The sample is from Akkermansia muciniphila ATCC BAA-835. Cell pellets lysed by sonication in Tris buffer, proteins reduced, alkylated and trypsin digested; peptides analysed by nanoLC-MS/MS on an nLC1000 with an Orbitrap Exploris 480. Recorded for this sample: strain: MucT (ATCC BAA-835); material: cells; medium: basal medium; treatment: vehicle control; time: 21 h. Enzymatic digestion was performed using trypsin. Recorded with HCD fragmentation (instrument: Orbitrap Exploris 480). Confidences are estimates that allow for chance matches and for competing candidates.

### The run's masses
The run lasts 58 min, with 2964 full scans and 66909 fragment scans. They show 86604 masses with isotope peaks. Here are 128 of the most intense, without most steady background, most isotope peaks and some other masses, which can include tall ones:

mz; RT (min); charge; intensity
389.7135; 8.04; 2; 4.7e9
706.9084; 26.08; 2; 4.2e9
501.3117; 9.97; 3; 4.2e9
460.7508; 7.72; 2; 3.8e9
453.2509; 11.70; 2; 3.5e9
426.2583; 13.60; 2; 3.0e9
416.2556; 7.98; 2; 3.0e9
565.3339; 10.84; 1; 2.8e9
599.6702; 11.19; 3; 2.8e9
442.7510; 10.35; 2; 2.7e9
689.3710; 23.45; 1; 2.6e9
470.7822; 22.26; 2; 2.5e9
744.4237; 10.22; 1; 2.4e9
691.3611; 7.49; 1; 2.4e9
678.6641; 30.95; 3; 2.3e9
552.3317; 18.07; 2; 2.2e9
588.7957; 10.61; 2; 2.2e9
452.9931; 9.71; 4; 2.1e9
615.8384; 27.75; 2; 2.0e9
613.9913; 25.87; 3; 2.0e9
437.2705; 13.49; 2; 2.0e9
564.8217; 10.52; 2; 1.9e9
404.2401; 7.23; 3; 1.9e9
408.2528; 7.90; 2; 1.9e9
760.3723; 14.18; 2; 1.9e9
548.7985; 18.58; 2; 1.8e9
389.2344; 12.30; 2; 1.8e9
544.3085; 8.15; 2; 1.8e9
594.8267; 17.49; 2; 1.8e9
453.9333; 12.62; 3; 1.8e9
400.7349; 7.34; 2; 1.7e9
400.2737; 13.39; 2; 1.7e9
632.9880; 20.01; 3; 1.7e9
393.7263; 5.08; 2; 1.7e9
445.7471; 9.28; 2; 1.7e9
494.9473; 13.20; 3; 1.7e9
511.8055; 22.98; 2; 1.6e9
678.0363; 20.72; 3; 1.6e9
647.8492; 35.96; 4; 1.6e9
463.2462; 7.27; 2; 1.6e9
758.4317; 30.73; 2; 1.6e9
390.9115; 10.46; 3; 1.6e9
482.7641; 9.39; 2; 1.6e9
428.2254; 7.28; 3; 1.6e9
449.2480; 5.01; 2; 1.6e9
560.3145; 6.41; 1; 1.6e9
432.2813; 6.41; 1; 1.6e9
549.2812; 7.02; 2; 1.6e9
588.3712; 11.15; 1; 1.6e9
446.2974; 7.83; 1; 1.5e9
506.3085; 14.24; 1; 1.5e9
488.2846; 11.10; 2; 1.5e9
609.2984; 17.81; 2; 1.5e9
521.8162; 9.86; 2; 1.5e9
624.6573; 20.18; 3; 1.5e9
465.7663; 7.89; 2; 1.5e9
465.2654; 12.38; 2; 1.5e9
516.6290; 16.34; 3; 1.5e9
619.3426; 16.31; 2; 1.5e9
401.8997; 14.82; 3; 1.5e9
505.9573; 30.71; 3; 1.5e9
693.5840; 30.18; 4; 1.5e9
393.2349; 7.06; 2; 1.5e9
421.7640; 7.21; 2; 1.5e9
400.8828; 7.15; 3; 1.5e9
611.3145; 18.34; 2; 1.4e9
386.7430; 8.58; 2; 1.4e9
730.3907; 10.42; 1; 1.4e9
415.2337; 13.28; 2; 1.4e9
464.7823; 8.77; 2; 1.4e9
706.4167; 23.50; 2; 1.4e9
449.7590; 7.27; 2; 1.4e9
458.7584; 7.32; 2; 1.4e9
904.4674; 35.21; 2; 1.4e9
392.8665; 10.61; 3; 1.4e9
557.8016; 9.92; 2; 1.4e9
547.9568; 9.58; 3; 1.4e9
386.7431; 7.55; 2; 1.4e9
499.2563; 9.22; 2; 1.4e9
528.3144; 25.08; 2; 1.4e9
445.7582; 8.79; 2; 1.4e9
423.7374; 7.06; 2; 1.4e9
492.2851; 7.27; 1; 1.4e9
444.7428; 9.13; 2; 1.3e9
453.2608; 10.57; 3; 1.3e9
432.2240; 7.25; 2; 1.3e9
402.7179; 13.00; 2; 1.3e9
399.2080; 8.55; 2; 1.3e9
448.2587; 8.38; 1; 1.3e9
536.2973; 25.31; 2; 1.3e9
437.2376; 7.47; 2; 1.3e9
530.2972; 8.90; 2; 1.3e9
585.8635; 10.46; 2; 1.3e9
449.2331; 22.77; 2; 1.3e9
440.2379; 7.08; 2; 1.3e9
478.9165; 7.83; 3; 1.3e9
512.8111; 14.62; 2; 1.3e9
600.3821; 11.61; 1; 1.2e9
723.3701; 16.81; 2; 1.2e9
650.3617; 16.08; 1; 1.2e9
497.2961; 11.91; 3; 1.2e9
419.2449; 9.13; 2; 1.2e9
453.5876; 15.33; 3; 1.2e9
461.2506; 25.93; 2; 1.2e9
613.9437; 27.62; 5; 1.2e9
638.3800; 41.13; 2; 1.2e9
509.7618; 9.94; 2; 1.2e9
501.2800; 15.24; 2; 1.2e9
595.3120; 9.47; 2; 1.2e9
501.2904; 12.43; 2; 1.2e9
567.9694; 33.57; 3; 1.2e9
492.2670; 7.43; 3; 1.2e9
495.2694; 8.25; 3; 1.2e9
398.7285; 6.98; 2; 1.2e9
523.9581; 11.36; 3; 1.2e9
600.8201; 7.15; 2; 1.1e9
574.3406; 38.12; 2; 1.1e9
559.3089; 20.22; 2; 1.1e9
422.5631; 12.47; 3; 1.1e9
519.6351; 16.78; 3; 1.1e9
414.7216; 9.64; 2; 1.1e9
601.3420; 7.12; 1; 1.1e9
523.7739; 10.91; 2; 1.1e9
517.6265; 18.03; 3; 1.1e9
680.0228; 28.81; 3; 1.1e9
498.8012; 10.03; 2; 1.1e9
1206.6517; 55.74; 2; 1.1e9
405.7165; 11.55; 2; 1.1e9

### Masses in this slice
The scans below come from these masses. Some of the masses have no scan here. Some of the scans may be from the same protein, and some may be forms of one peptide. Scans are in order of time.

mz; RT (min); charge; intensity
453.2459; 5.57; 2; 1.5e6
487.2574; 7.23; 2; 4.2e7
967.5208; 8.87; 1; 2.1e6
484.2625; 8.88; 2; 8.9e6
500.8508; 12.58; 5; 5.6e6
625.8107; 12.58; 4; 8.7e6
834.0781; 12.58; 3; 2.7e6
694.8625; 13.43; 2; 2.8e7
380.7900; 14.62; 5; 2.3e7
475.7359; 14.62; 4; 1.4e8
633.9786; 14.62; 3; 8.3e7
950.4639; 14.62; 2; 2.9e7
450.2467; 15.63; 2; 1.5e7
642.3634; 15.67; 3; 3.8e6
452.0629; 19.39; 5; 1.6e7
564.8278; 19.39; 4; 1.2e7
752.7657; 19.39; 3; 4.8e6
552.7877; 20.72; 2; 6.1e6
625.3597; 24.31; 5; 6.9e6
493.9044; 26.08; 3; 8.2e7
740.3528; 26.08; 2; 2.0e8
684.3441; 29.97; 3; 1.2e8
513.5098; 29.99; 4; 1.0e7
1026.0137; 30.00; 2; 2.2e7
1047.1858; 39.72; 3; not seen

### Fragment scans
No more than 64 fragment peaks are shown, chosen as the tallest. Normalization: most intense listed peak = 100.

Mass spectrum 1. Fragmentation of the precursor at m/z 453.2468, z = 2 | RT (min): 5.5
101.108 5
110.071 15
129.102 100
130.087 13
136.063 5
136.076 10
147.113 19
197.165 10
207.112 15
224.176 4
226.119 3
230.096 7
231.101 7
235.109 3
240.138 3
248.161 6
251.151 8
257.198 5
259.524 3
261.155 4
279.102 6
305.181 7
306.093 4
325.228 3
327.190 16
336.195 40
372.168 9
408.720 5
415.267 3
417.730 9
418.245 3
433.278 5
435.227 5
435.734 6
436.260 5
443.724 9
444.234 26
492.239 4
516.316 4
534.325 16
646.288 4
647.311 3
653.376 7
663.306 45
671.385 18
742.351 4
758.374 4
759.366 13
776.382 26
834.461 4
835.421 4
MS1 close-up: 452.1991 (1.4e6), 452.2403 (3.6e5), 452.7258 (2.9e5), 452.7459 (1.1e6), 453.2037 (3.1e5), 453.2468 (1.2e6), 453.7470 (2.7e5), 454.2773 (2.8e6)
Annotated peaks:
mz,ion
101.108,imm(K)
110.071,imm(H)
129.102,y1-H2O
130.087,y1-NH3
136.076,imm(Y)
147.113,y1
207.112,a2
235.109,b2
248.161,y2
305.181,y3
327.190,y6-H2O++
336.195,y6++
372.168,b3
408.720,y7-H2O++
415.267,y4-H2O
417.730,y7++
433.278,y4
444.234,precursor-H2O++
516.316,y5-H2O
534.325,y5
653.376,y6-H2O
671.385,y6
742.351,b7-NH3
834.461,y7
Peptide candidates:
1. AYHTKGTK, probability 0.99
Source protein: Vitamin B12-dependent ribonucleotide reductase (Amuc_1970, B2UNR7)

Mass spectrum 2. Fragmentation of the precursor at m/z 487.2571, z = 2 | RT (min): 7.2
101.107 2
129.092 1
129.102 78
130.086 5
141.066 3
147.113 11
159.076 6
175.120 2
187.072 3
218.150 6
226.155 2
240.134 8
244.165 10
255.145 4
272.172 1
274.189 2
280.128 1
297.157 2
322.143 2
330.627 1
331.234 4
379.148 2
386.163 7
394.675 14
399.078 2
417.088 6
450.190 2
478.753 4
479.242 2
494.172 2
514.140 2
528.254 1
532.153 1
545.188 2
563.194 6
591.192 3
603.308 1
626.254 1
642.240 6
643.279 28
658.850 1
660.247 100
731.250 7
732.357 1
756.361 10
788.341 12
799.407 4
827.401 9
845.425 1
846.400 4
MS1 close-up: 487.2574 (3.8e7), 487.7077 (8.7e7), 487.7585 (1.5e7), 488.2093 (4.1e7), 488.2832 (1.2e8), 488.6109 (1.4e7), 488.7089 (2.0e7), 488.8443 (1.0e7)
Annotated peaks:
mz,ion
101.107,imm(K)
129.102,y1-H2O
130.086,y1-NH3
147.113,y1
218.150,y2
322.143,b5++
331.234,y3
528.254,b4
626.254,b5-NH3
643.279,b5
756.361,b6
799.407,a7
827.401,b7
Peptide candidates:
1. NRQEDIAK, probability 0.98
Source protein: Vitamin B12-dependent ribonucleotide reductase (Amuc_1970, B2UNR7)

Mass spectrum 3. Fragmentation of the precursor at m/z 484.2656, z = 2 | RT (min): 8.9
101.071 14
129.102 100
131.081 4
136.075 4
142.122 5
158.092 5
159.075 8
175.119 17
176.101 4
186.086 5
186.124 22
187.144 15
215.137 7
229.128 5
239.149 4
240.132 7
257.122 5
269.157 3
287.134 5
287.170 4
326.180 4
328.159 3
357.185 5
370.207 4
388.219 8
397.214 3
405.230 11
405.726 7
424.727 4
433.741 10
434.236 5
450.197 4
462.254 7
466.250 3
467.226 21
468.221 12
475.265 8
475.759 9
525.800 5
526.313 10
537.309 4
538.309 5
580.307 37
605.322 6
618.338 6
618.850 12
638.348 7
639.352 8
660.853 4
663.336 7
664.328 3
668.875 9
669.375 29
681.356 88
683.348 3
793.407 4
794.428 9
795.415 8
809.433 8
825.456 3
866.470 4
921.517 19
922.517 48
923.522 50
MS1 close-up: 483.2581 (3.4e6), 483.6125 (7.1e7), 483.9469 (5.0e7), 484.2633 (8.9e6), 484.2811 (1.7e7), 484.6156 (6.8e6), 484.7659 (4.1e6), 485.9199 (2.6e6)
Annotated peaks:
mz,ion
131.081,a2
136.075,imm(Y)
158.092,y1-NH3
159.075,b2
175.119,y1
269.157,b3-H2O
287.134,y2-NH3
287.170,b3
370.207,b4-H2O
388.219,b4
397.214,b7++
405.230,y6++
424.727,y7-H2O++
433.741,y7++
450.197,y3-NH3
467.226,y3
475.265,precursor-H2O++
475.759,precursor-NH3++
580.307,y4
663.336,y5-H2O
664.328,y5-NH3
681.356,y5
793.407,b7
866.470,y7
Peptide candidates:
1. TGKTIYER, probability 0.99
Source protein: Vitamin B12-dependent ribonucleotide reductase (Amuc_1970, B2UNR7)

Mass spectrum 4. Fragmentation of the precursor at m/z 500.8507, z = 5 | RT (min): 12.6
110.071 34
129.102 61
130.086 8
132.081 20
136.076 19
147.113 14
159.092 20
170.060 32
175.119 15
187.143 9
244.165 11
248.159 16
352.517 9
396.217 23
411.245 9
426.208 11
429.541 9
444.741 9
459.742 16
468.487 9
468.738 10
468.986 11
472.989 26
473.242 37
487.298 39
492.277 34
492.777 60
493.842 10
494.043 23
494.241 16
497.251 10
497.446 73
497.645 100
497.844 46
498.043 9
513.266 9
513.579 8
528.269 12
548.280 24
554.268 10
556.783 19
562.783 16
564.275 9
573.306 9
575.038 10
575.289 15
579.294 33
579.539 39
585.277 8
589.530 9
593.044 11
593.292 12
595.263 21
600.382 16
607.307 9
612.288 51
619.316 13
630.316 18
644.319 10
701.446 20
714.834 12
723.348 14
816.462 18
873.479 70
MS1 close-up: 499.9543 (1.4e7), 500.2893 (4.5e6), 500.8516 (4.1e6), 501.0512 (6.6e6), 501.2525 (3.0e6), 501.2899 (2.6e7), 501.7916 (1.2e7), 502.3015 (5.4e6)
Annotated peaks:
mz,ion
110.071,imm(H)
129.102,y1-H2O
130.086,y1-NH3
136.076,imm(Y)
147.113,y1
159.092,imm(W)
248.159,y2
352.517,y9+++
426.208,internal GRPD
459.742,y8++
497.251,precursor-H2O^5
497.446,precursor-NH3^5
497.645,precursor-NH3^5 M+1
497.844,precursor-NH3^5 M+2
498.043,precursor-NH3^5 M+3
528.269,y9++
548.280,y4
554.268,b9-NH3++
556.783,y10++
562.783,b9++
585.277,b15+++
595.263,b5-NH3
607.307,y11++
612.288,b5
619.316,y5
630.316,y16+++
644.319,b10++
714.834,b12-NH3++
723.348,b12++
Peptide candidates:
1. WGRPDLRENYTGHGNKAYHTK, probability 0.99
Source protein: Vitamin B12-dependent ribonucleotide reductase (Amuc_1970, B2UNR7)

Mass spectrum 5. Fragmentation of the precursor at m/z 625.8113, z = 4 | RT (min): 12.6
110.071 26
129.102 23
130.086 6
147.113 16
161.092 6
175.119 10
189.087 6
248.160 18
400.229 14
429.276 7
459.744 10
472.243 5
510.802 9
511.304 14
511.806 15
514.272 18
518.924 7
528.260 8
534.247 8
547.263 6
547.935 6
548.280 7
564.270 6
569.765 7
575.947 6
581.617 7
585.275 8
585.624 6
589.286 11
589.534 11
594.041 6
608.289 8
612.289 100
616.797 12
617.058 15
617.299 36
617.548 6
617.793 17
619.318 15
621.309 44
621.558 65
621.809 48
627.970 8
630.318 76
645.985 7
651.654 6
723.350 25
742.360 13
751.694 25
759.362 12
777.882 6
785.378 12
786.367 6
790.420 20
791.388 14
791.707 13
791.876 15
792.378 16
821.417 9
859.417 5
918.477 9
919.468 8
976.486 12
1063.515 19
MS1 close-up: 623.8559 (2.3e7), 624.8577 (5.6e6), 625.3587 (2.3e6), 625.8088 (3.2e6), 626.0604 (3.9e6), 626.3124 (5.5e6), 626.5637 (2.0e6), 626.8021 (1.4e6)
Same neutral mass as scan 4, in a different charge state and at about the same time. Recurring here: that scan's b12++, b15+++, y1, y2, y4, y5, y8++ and y16+++.
Annotated peaks:
mz,ion
110.071,imm(H)
129.102,y1-H2O
130.086,y1-NH3
147.113,y1
248.160,y2
459.744,y8++
528.260,b13+++
547.263,b14+++
548.280,y4
585.275,b15+++
612.289,b5
619.318,y5
621.309,precursor-H2O++++
621.558,precursor-NH3++++
621.809,precursor-NH3++++ M+1
627.970,b16+++
630.318,y16+++
651.654,b17+++
723.350,b12++
751.694,b19+++
785.378,b20+++
791.876,b13++
792.378,b13++ M+1
918.477,y8
Peptide candidates:
1. WGRPDLRENYTGHGNKAYHTK, probability 0.90
Source protein: Vitamin B12-dependent ribonucleotide reductase (Amuc_1970, B2UNR7)
Probably co-isolated: TSSGEYINPQR (2+, m/z 626.30): y1 175.119, b2 189.087, y3 400.229, y4 514.272, y6 790.420, y7 919.468, y8 976.486, y9 1063.515

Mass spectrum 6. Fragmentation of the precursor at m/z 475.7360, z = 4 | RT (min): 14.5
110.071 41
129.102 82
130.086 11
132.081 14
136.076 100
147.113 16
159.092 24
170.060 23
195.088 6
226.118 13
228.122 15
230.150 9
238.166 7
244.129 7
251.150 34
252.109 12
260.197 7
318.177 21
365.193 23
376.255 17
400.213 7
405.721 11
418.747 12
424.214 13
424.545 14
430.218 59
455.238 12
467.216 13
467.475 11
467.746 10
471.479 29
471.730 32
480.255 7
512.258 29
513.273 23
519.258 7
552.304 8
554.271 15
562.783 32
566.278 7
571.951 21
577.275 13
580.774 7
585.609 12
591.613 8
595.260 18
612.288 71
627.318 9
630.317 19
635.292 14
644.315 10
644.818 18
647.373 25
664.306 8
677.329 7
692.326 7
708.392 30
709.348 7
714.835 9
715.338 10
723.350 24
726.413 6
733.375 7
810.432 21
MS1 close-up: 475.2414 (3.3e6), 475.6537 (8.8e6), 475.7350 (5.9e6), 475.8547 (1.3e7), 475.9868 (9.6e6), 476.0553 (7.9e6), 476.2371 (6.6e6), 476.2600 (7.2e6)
Against scan 5, this peptide measures about 600.30 Da lighter. Shared peaks include that scan's b5, b12++ and y1. Moved by the same mass, divided by the ion's charge: that scan's y8 to 318.177 (y3 here), y16+++ to 430.218 (y11+++ here).
Annotated peaks:
mz,ion
110.071,imm(H)
129.102,y1-H2O
130.086,y1-NH3
136.076,imm(Y)
147.113,y1
159.092,imm(W)
195.088,internal GH
228.122,y4++
244.129,y2-NH3
252.109,internal GHG
318.177,y3
400.213,b3
430.218,y11+++
455.238,y4
471.479,precursor-NH3++++
471.730,precursor-NH3++++ M+1
512.258,y5
554.271,b9-NH3++
562.783,b9++
571.951,y15+++
595.260,b5-NH3
612.288,b5
644.315,b10++
644.818,y11++
714.835,b12-NH3++
715.338,b12-NH3++ M+1
723.350,b12++
Peptide candidates:
1. WGRPDLRENYTGHGNK, probability 0.99
Source protein: Vitamin B12-dependent ribonucleotide reductase (Amuc_1970, B2UNR7)
Probably co-isolated: LHNPDYGKKPSEVVYGDVTKK (5+, m/z 475.65): b2 251.150, b3 365.193, y3 376.255, b5 577.275, y6 647.373, y7 810.432

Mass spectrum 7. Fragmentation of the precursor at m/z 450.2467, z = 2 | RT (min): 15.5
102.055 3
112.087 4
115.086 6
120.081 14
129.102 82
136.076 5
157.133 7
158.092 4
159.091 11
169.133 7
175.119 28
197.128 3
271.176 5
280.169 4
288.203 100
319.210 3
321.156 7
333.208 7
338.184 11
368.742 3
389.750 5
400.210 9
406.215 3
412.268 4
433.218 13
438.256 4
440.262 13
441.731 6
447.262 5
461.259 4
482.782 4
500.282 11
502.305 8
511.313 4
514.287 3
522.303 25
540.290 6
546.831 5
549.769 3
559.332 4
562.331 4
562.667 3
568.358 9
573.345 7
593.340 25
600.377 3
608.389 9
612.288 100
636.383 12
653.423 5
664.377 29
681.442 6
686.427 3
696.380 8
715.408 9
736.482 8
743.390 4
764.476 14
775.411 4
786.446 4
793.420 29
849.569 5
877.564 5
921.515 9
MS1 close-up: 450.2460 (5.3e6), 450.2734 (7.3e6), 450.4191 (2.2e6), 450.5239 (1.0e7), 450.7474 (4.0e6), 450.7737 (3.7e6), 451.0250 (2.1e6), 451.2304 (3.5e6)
Annotated peaks:
mz,ion
112.087,imm(R-NH3)
158.092,y1-NH3
159.091,imm(W)
175.119,y1
271.176,y2-NH3
288.203,y2
400.210,b3
441.731,precursor-NH3++
500.282,y4
612.288,b5
696.380,y6-NH3
Peptide candidates:
1. WGRPDLR, probability 0.40
2. anything else, probability 0.60
Source protein: Vitamin B12-dependent ribonucleotide reductase (Amuc_1970, B2UNR7), if the peptide is right
Probably co-isolated: LKSRPVPVKEAAALYR (4+, m/z 450.27): y2 338.184, y4 522.303, y5 593.340, y6 664.377, b6 681.442, y7 793.420, b8 877.564, y8 921.515

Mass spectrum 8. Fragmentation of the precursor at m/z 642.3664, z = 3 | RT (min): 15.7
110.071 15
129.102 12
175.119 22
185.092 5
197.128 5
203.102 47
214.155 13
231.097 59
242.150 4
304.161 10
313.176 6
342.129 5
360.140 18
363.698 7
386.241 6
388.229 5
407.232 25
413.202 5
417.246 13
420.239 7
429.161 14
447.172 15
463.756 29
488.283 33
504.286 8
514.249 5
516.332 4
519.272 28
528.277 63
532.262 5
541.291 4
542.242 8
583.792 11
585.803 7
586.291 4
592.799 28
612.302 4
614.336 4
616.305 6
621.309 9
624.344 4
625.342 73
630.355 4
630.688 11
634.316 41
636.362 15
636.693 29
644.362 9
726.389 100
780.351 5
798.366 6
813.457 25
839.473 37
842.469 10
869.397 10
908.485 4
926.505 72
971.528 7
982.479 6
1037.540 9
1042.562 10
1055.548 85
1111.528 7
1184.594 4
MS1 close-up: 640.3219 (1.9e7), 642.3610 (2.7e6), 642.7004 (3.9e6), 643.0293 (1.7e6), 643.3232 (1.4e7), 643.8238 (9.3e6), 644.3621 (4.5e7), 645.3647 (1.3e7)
Annotated peaks:
mz,ion
175.119,y1
214.155,a2
242.150,b2
388.229,y4
407.232,y8++
636.362,precursor-H2O+++
636.693,precursor-NH3+++
813.457,y8
842.469,y17++
971.528,y10
1042.562,y11
Peptide candidates:
1. QIAETKLVAGTPAEKAAAR, probability 0.90
Source protein: Vitamin B12-dependent ribonucleotide reductase (Amuc_1970, B2UNR7)
Probably co-isolated: TEESLTHAIER (2+, m/z 643.32): b2 231.097, y2 304.161, b3 360.140, y3 417.246, b4 447.172, y4 488.283, y5 625.342, y6 726.389, b7 798.366, y7 839.473, b8 869.397, y8 926.505, b9 982.479, y9 1055.548, b10 1111.528, y10 1184.594

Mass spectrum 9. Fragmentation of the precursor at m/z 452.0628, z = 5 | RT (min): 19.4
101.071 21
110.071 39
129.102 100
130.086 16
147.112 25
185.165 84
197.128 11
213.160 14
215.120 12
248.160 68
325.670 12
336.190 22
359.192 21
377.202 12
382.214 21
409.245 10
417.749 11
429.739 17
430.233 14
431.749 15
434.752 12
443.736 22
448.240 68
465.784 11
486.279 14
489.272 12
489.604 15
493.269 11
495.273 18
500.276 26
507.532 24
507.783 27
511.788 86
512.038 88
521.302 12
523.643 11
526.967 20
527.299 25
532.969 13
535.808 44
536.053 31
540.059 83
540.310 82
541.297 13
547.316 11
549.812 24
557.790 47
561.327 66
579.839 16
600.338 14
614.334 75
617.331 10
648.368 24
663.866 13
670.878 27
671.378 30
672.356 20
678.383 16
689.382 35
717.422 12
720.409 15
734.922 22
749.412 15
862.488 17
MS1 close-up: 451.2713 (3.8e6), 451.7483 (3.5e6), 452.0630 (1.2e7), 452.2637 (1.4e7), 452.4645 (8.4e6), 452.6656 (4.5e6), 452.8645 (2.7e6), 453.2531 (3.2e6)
Annotated peaks:
mz,ion
101.071,imm(Q)
110.071,imm(H)
129.102,y1-H2O
130.086,y1-NH3
147.112,y1
185.165,a2
213.160,b2
248.160,y2
336.190,y6-H2O++
359.192,y3-H2O
377.202,y3
409.245,y7++
430.233,y4-H2O
431.749,b7++
448.240,y4
465.784,y8++
521.302,y9-H2O++
541.297,b9-NH3++
549.812,b9++
561.327,y5
579.839,y10++
648.368,y11++
663.866,b11++
671.378,y6-H2O
672.356,y6-NH3
689.382,y6
720.409,b12++
862.488,b7
Peptide candidates:
1. VILREHNVHVELKQIAETK, probability 0.99
Source protein: Vitamin B12-dependent ribonucleotide reductase (Amuc_1970, B2UNR7)

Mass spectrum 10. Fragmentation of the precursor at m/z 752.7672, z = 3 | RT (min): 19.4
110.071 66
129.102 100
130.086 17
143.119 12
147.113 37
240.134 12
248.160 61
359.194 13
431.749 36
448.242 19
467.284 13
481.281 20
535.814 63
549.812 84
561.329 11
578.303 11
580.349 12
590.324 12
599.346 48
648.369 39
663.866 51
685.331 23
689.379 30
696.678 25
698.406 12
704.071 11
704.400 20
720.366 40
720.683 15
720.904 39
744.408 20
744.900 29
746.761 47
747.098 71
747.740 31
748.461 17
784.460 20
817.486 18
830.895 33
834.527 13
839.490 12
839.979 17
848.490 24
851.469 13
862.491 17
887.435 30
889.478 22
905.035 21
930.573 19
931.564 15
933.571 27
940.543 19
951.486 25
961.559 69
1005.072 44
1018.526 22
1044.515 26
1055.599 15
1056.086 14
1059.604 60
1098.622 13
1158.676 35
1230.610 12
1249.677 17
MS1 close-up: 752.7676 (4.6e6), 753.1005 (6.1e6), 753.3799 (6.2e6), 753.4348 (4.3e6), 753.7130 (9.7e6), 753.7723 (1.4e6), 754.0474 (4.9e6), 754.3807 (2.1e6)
The same neutral mass as scan 9, at another charge and at about the same time. The peaks in common include scan 9's b9++, b11++, y1, y2, y4, y5, y6 and y11++.
Annotated peaks:
mz,ion
110.071,imm(H)
129.102,y1-H2O
130.086,y1-NH3
147.113,y1
248.160,y2
359.194,y3-H2O
431.749,b7++
448.242,y4
481.281,b8++
549.812,b9++
561.329,y5
599.346,b10++
648.369,y11++
663.866,b11++
689.379,y6
746.761,precursor-H2O+++
747.098,precursor-NH3+++
748.461,b6
784.460,b13++
817.486,y7
839.490,b14-H2O++
839.979,b14-NH3++
848.490,b14++
862.491,b7
905.035,b15++
930.573,y8
933.571,a8
940.543,b16++
961.559,b8
1005.072,b17++
1055.599,b18++
1059.604,y9
1098.622,b9
1158.676,y10
Peptide candidates:
1. VILREHNVHVELKQIAETK, probability 0.99
Source protein: Vitamin B12-dependent ribonucleotide reductase (Amuc_1970, B2UNR7)

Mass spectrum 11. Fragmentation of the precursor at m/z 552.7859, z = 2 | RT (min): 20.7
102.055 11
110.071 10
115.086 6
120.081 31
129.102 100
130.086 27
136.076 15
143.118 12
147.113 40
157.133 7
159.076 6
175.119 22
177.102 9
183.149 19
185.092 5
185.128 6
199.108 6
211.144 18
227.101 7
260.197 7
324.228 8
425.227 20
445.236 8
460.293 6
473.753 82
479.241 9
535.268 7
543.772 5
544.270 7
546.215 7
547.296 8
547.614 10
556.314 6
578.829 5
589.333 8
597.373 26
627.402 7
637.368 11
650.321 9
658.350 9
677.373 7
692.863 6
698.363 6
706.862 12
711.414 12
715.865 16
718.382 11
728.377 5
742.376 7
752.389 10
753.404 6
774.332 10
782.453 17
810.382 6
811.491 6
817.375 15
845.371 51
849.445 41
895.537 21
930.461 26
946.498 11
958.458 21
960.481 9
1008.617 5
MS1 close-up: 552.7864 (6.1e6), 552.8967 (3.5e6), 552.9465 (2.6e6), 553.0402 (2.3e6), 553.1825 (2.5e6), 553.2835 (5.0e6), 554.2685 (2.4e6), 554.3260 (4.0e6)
Annotated peaks:
mz,ion
129.102,y1-H2O
130.086,y1-NH3
147.113,y1
260.197,y2
544.270,precursor-NH3++
774.332,b7
817.375,a8
845.371,b8
930.461,a9
958.458,b9
Peptide candidates:
1. GWDRMAGAIK, probability 0.90
Source protein: Vitamin B12-dependent ribonucleotide reductase (Amuc_1970, B2UNR7)

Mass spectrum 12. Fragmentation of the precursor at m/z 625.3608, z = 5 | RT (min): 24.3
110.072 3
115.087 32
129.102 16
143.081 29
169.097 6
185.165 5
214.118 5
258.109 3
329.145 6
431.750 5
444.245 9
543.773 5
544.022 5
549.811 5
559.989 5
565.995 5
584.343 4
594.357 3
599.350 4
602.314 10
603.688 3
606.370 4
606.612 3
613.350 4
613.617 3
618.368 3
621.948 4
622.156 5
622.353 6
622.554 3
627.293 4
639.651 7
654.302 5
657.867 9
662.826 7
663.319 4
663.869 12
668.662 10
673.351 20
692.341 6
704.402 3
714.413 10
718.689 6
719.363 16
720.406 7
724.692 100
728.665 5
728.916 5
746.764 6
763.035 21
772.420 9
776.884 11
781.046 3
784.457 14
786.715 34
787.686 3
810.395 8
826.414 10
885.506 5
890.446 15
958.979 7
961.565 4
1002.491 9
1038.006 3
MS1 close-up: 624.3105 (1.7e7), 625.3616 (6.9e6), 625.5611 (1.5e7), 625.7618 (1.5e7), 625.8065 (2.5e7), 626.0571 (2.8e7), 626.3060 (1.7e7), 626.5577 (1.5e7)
Against scan 10, this peptide measures about 866.49 Da heavier. The peaks in common include that scan's b7++, b8, b9++, b10++, b11++ and b13++.
Annotated peaks:
mz,ion
110.072,imm(H)
129.102,y1-H2O
185.165,a2
431.750,b7++
444.245,y4
549.811,b9++
565.995,b14+++
594.357,b5-NH3
599.350,b10++
602.314,y6
603.688,b15+++
613.350,y12-H2O++
621.948,precursor-NH3^5
622.353,y12++
657.867,y13++
663.869,b11++
673.351,y7
714.413,y14++
720.406,b12++
746.764,b19+++
772.420,y8
784.457,b13++
885.506,y9
961.565,b8
Peptide candidates:
1. VILREHNVHVELKQIAETKLVAGTPAEK, probability 0.99
Source protein: Vitamin B12-dependent ribonucleotide reductase (Amuc_1970, B2UNR7)

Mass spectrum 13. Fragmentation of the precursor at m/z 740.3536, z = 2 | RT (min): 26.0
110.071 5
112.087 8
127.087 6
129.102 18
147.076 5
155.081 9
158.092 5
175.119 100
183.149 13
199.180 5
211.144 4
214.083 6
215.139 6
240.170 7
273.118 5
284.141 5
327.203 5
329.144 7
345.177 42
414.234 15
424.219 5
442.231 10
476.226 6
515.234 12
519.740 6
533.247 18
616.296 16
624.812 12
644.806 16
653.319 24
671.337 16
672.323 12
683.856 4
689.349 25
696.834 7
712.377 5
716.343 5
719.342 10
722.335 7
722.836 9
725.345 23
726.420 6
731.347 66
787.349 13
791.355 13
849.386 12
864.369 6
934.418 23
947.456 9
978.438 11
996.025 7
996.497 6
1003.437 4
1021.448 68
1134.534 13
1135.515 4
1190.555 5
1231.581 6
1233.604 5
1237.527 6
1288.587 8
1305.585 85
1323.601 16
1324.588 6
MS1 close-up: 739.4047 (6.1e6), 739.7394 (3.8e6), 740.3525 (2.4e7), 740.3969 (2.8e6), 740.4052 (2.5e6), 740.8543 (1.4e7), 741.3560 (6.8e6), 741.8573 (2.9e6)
Annotated peaks:
mz,ion
112.087,imm(R-NH3)
127.087,internal GP-CO
147.076,a2
155.081,internal GP
158.092,y1-NH3
175.119,y1
183.149,internal PI-CO
211.144,internal PI
214.083,b3-H2O
273.118,y2-NH3
329.144,b4
414.234,a5
424.219,b5-H2O
442.231,b5
476.226,y3
515.234,y4-H2O
519.740,y8++
533.247,y4
616.296,y10-NH3++
624.812,y10++
644.806,y11-NH3++
653.319,y11++
671.337,y5-H2O
672.323,y5-NH3
689.349,y5
696.834,y12++
731.347,precursor-H2O++
787.349,y6-NH3
791.355,b8
934.418,y7-NH3
947.456,b9
1021.448,y8-NH3
1134.534,y9-NH3
1190.555,b11
1231.581,y10-NH3
1305.585,b12
Peptide candidates:
1. SSGPISFDRGWDR, probability 0.99
Source protein: Vitamin B12-dependent ribonucleotide reductase (Amuc_1970, B2UNR7)

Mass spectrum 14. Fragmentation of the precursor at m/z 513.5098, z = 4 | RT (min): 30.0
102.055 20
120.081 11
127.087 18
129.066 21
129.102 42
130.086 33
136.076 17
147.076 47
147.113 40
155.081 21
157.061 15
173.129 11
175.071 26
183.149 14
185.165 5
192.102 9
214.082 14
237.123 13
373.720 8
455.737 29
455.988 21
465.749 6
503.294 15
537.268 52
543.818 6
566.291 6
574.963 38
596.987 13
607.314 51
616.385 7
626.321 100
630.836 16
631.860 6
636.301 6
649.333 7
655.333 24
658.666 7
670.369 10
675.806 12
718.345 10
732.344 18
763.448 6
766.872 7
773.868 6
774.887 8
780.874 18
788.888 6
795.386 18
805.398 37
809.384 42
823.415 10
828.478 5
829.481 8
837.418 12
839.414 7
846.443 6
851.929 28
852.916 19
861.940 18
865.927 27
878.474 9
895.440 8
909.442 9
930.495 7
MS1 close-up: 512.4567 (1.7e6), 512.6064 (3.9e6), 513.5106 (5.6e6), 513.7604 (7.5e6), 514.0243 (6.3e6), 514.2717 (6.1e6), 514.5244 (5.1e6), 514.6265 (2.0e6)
Annotated peaks:
mz,ion
120.081,imm(F)
127.087,internal GP-CO
129.066,internal AG
129.102,y1-H2O
130.086,y1-NH3
147.076,a2
147.113,y1
155.081,internal GP
157.061,b2-H2O
175.071,b2
214.082,b3-H2O
373.720,y7++
455.737,y16++++
455.988,y16++++ M+1
537.268,y14+++
574.963,y15+++
607.314,y16+++
626.321,y17+++
630.836,y11++
655.333,y18+++
805.398,y14++
861.940,y15++
Peptide candidates:
1. SSGPISFDRGWDRMAGAIK, probability 0.90
Source protein: Vitamin B12-dependent ribonucleotide reductase (Amuc_1970, B2UNR7)

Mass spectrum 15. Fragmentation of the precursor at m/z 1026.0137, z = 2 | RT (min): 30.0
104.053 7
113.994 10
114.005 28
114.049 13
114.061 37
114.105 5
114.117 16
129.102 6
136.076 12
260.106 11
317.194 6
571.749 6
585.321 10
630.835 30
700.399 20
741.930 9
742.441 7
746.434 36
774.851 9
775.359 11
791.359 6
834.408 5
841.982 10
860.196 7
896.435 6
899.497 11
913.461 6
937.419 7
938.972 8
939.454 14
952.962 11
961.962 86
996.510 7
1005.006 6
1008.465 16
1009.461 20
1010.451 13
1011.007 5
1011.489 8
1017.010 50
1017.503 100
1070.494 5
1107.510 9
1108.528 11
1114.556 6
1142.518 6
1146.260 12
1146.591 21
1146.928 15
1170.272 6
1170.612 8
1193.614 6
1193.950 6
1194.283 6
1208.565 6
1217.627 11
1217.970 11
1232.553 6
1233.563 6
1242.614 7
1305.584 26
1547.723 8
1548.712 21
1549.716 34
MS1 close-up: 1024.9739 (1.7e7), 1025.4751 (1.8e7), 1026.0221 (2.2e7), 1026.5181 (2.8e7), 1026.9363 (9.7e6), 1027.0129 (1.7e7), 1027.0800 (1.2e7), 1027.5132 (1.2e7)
Relative to scan 13, the neutral mass is about 571.32 Da heavier. Recurring here: that scan's b8 and b12. Shifted by that mass, divided by the ion's charge: that scan's y1 to 746.434 (y7 here), y11++ to 938.972 (y17++ here).
Annotated peaks:
mz,ion
104.053,imm(M)
129.102,y1-H2O
260.106,internal MAG
630.835,y11++
746.434,y7
791.359,b8
938.972,y17++
952.962,b18++
1017.010,precursor-H2O++
1017.503,precursor-NH3++
1305.584,b12
Peptide candidates:
1. SSGPISFDRGWDRMAGAIK, probability 0.60
2. anything else, probability 0.40
Source protein: Vitamin B12-dependent ribonucleotide reductase (Amuc_1970, B2UNR7), if the peptide is right

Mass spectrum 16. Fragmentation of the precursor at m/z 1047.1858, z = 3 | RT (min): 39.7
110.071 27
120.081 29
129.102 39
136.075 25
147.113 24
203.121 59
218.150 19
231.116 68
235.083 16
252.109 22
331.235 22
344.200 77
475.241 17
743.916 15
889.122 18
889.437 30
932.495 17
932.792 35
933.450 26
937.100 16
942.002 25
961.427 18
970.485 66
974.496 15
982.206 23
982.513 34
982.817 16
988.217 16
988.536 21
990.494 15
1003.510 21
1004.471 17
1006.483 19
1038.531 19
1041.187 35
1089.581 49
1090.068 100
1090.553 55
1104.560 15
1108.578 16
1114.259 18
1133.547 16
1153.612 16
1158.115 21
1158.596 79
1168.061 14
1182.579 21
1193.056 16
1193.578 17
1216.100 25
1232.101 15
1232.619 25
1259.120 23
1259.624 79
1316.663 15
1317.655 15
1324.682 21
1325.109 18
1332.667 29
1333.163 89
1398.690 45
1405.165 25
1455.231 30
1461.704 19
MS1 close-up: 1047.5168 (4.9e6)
Annotated peaks:
mz,ion
110.071,imm(H)
120.081,imm(F)
129.102,y1-H2O
147.113,y1
203.121,a2
218.150,y2
231.116,b2
331.235,y3
344.200,b3
475.241,b4
932.792,y23+++
961.427,b8
970.485,y24+++
974.496,y8
1003.510,y25+++
1041.187,precursor-H2O+++
1090.068,y18++
1158.596,y19++
1216.100,y20++
1259.624,y21++
1317.655,y11
1333.163,y22++
1398.690,y23++
1405.165,b23++
1455.231,y24++
1461.704,b24++
Peptide candidates:
1. MVLMFSDHPDIFEFINTKN[Deamidated]RQEDIAK, probability 0.45
2. MVLMFSDHPDIFEFINTKNRQ[Deamidated]EDIAK, probability 0.40
3. anything else, probability 0.15
Positional isomers that this scan does not fully resolve.
Source protein: Vitamin B12-dependent ribonucleotide reductase (Amuc_1970, B2UNR7)

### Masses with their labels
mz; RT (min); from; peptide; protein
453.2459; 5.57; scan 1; AYHTKGTK; Vitamin B12-dependent ribonucleotide reductase (B2UNR7)
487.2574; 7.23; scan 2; NRQEDIAK; Vitamin B12-dependent ribonucleotide reductase (B2UNR7)
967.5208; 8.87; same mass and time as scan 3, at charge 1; TGKTIYER; Vitamin B12-dependent ribonucleotide reductase (B2UNR7)
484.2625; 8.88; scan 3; TGKTIYER; Vitamin B12-dependent ribonucleotide reductase (B2UNR7)
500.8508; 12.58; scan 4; WGRPDLRENYTGHGNKAYHTK; Vitamin B12-dependent ribonucleotide reductase (B2UNR7)
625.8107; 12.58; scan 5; WGRPDLRENYTGHGNKAYHTK; Vitamin B12-dependent ribonucleotide reductase (B2UNR7)
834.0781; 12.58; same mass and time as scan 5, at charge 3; WGRPDLRENYTGHGNKAYHTK; Vitamin B12-dependent ribonucleotide reductase (B2UNR7)
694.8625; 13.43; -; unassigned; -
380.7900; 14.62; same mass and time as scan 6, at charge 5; WGRPDLRENYTGHGNK; Vitamin B12-dependent ribonucleotide reductase (B2UNR7)
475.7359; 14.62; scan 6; WGRPDLRENYTGHGNK; Vitamin B12-dependent ribonucleotide reductase (B2UNR7)
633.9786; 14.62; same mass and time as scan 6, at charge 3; WGRPDLRENYTGHGNK; Vitamin B12-dependent ribonucleotide reductase (B2UNR7)
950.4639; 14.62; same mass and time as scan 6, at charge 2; WGRPDLRENYTGHGNK; Vitamin B12-dependent ribonucleotide reductase (B2UNR7)
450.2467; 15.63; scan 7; WGRPDLR (only a guess); Vitamin B12-dependent ribonucleotide reductase (B2UNR7), if the peptide is right
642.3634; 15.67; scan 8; QIAETKLVAGTPAEKAAAR; Vitamin B12-dependent ribonucleotide reductase (B2UNR7)
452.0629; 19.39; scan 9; VILREHNVHVELKQIAETK; Vitamin B12-dependent ribonucleotide reductase (B2UNR7)
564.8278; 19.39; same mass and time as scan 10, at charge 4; VILREHNVHVELKQIAETK; Vitamin B12-dependent ribonucleotide reductase (B2UNR7)
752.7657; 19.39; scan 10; VILREHNVHVELKQIAETK; Vitamin B12-dependent ribonucleotide reductase (B2UNR7)
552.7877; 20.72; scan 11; GWDRMAGAIK; Vitamin B12-dependent ribonucleotide reductase (B2UNR7)
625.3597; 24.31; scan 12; VILREHNVHVELKQIAETKLVAGTPAEK; Vitamin B12-dependent ribonucleotide reductase (B2UNR7)
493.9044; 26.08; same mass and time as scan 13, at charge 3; SSGPISFDRGWDR; Vitamin B12-dependent ribonucleotide reductase (B2UNR7)
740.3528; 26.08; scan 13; SSGPISFDRGWDR; Vitamin B12-dependent ribonucleotide reductase (B2UNR7)
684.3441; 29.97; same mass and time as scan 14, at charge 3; SSGPISFDRGWDRMAGAIK; Vitamin B12-dependent ribonucleotide reductase (B2UNR7)
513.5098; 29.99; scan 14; SSGPISFDRGWDRMAGAIK; Vitamin B12-dependent ribonucleotide reductase (B2UNR7)
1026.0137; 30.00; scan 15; SSGPISFDRGWDRMAGAIK (uncertain); Vitamin B12-dependent ribonucleotide reductase (B2UNR7), if the peptide is right
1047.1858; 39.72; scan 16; MVLMFSDHPDIFEFINTKN[Deamidated]RQEDIAK (site uncertain); Vitamin B12-dependent ribonucleotide reductase (B2UNR7)

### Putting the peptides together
- Scans 1, 2, 3, 4, 5, 6, 8, 9, 10, 11, 12, 13, 14 and 16: 12 peptides of Vitamin B12-dependent ribonucleotide reductase (Amuc_1970, B2UNR7). These scans cover residues 61-68, 165-188, 257-275 and 286-343 of its 1180 residues. Scans 7 and 15 may belong here too.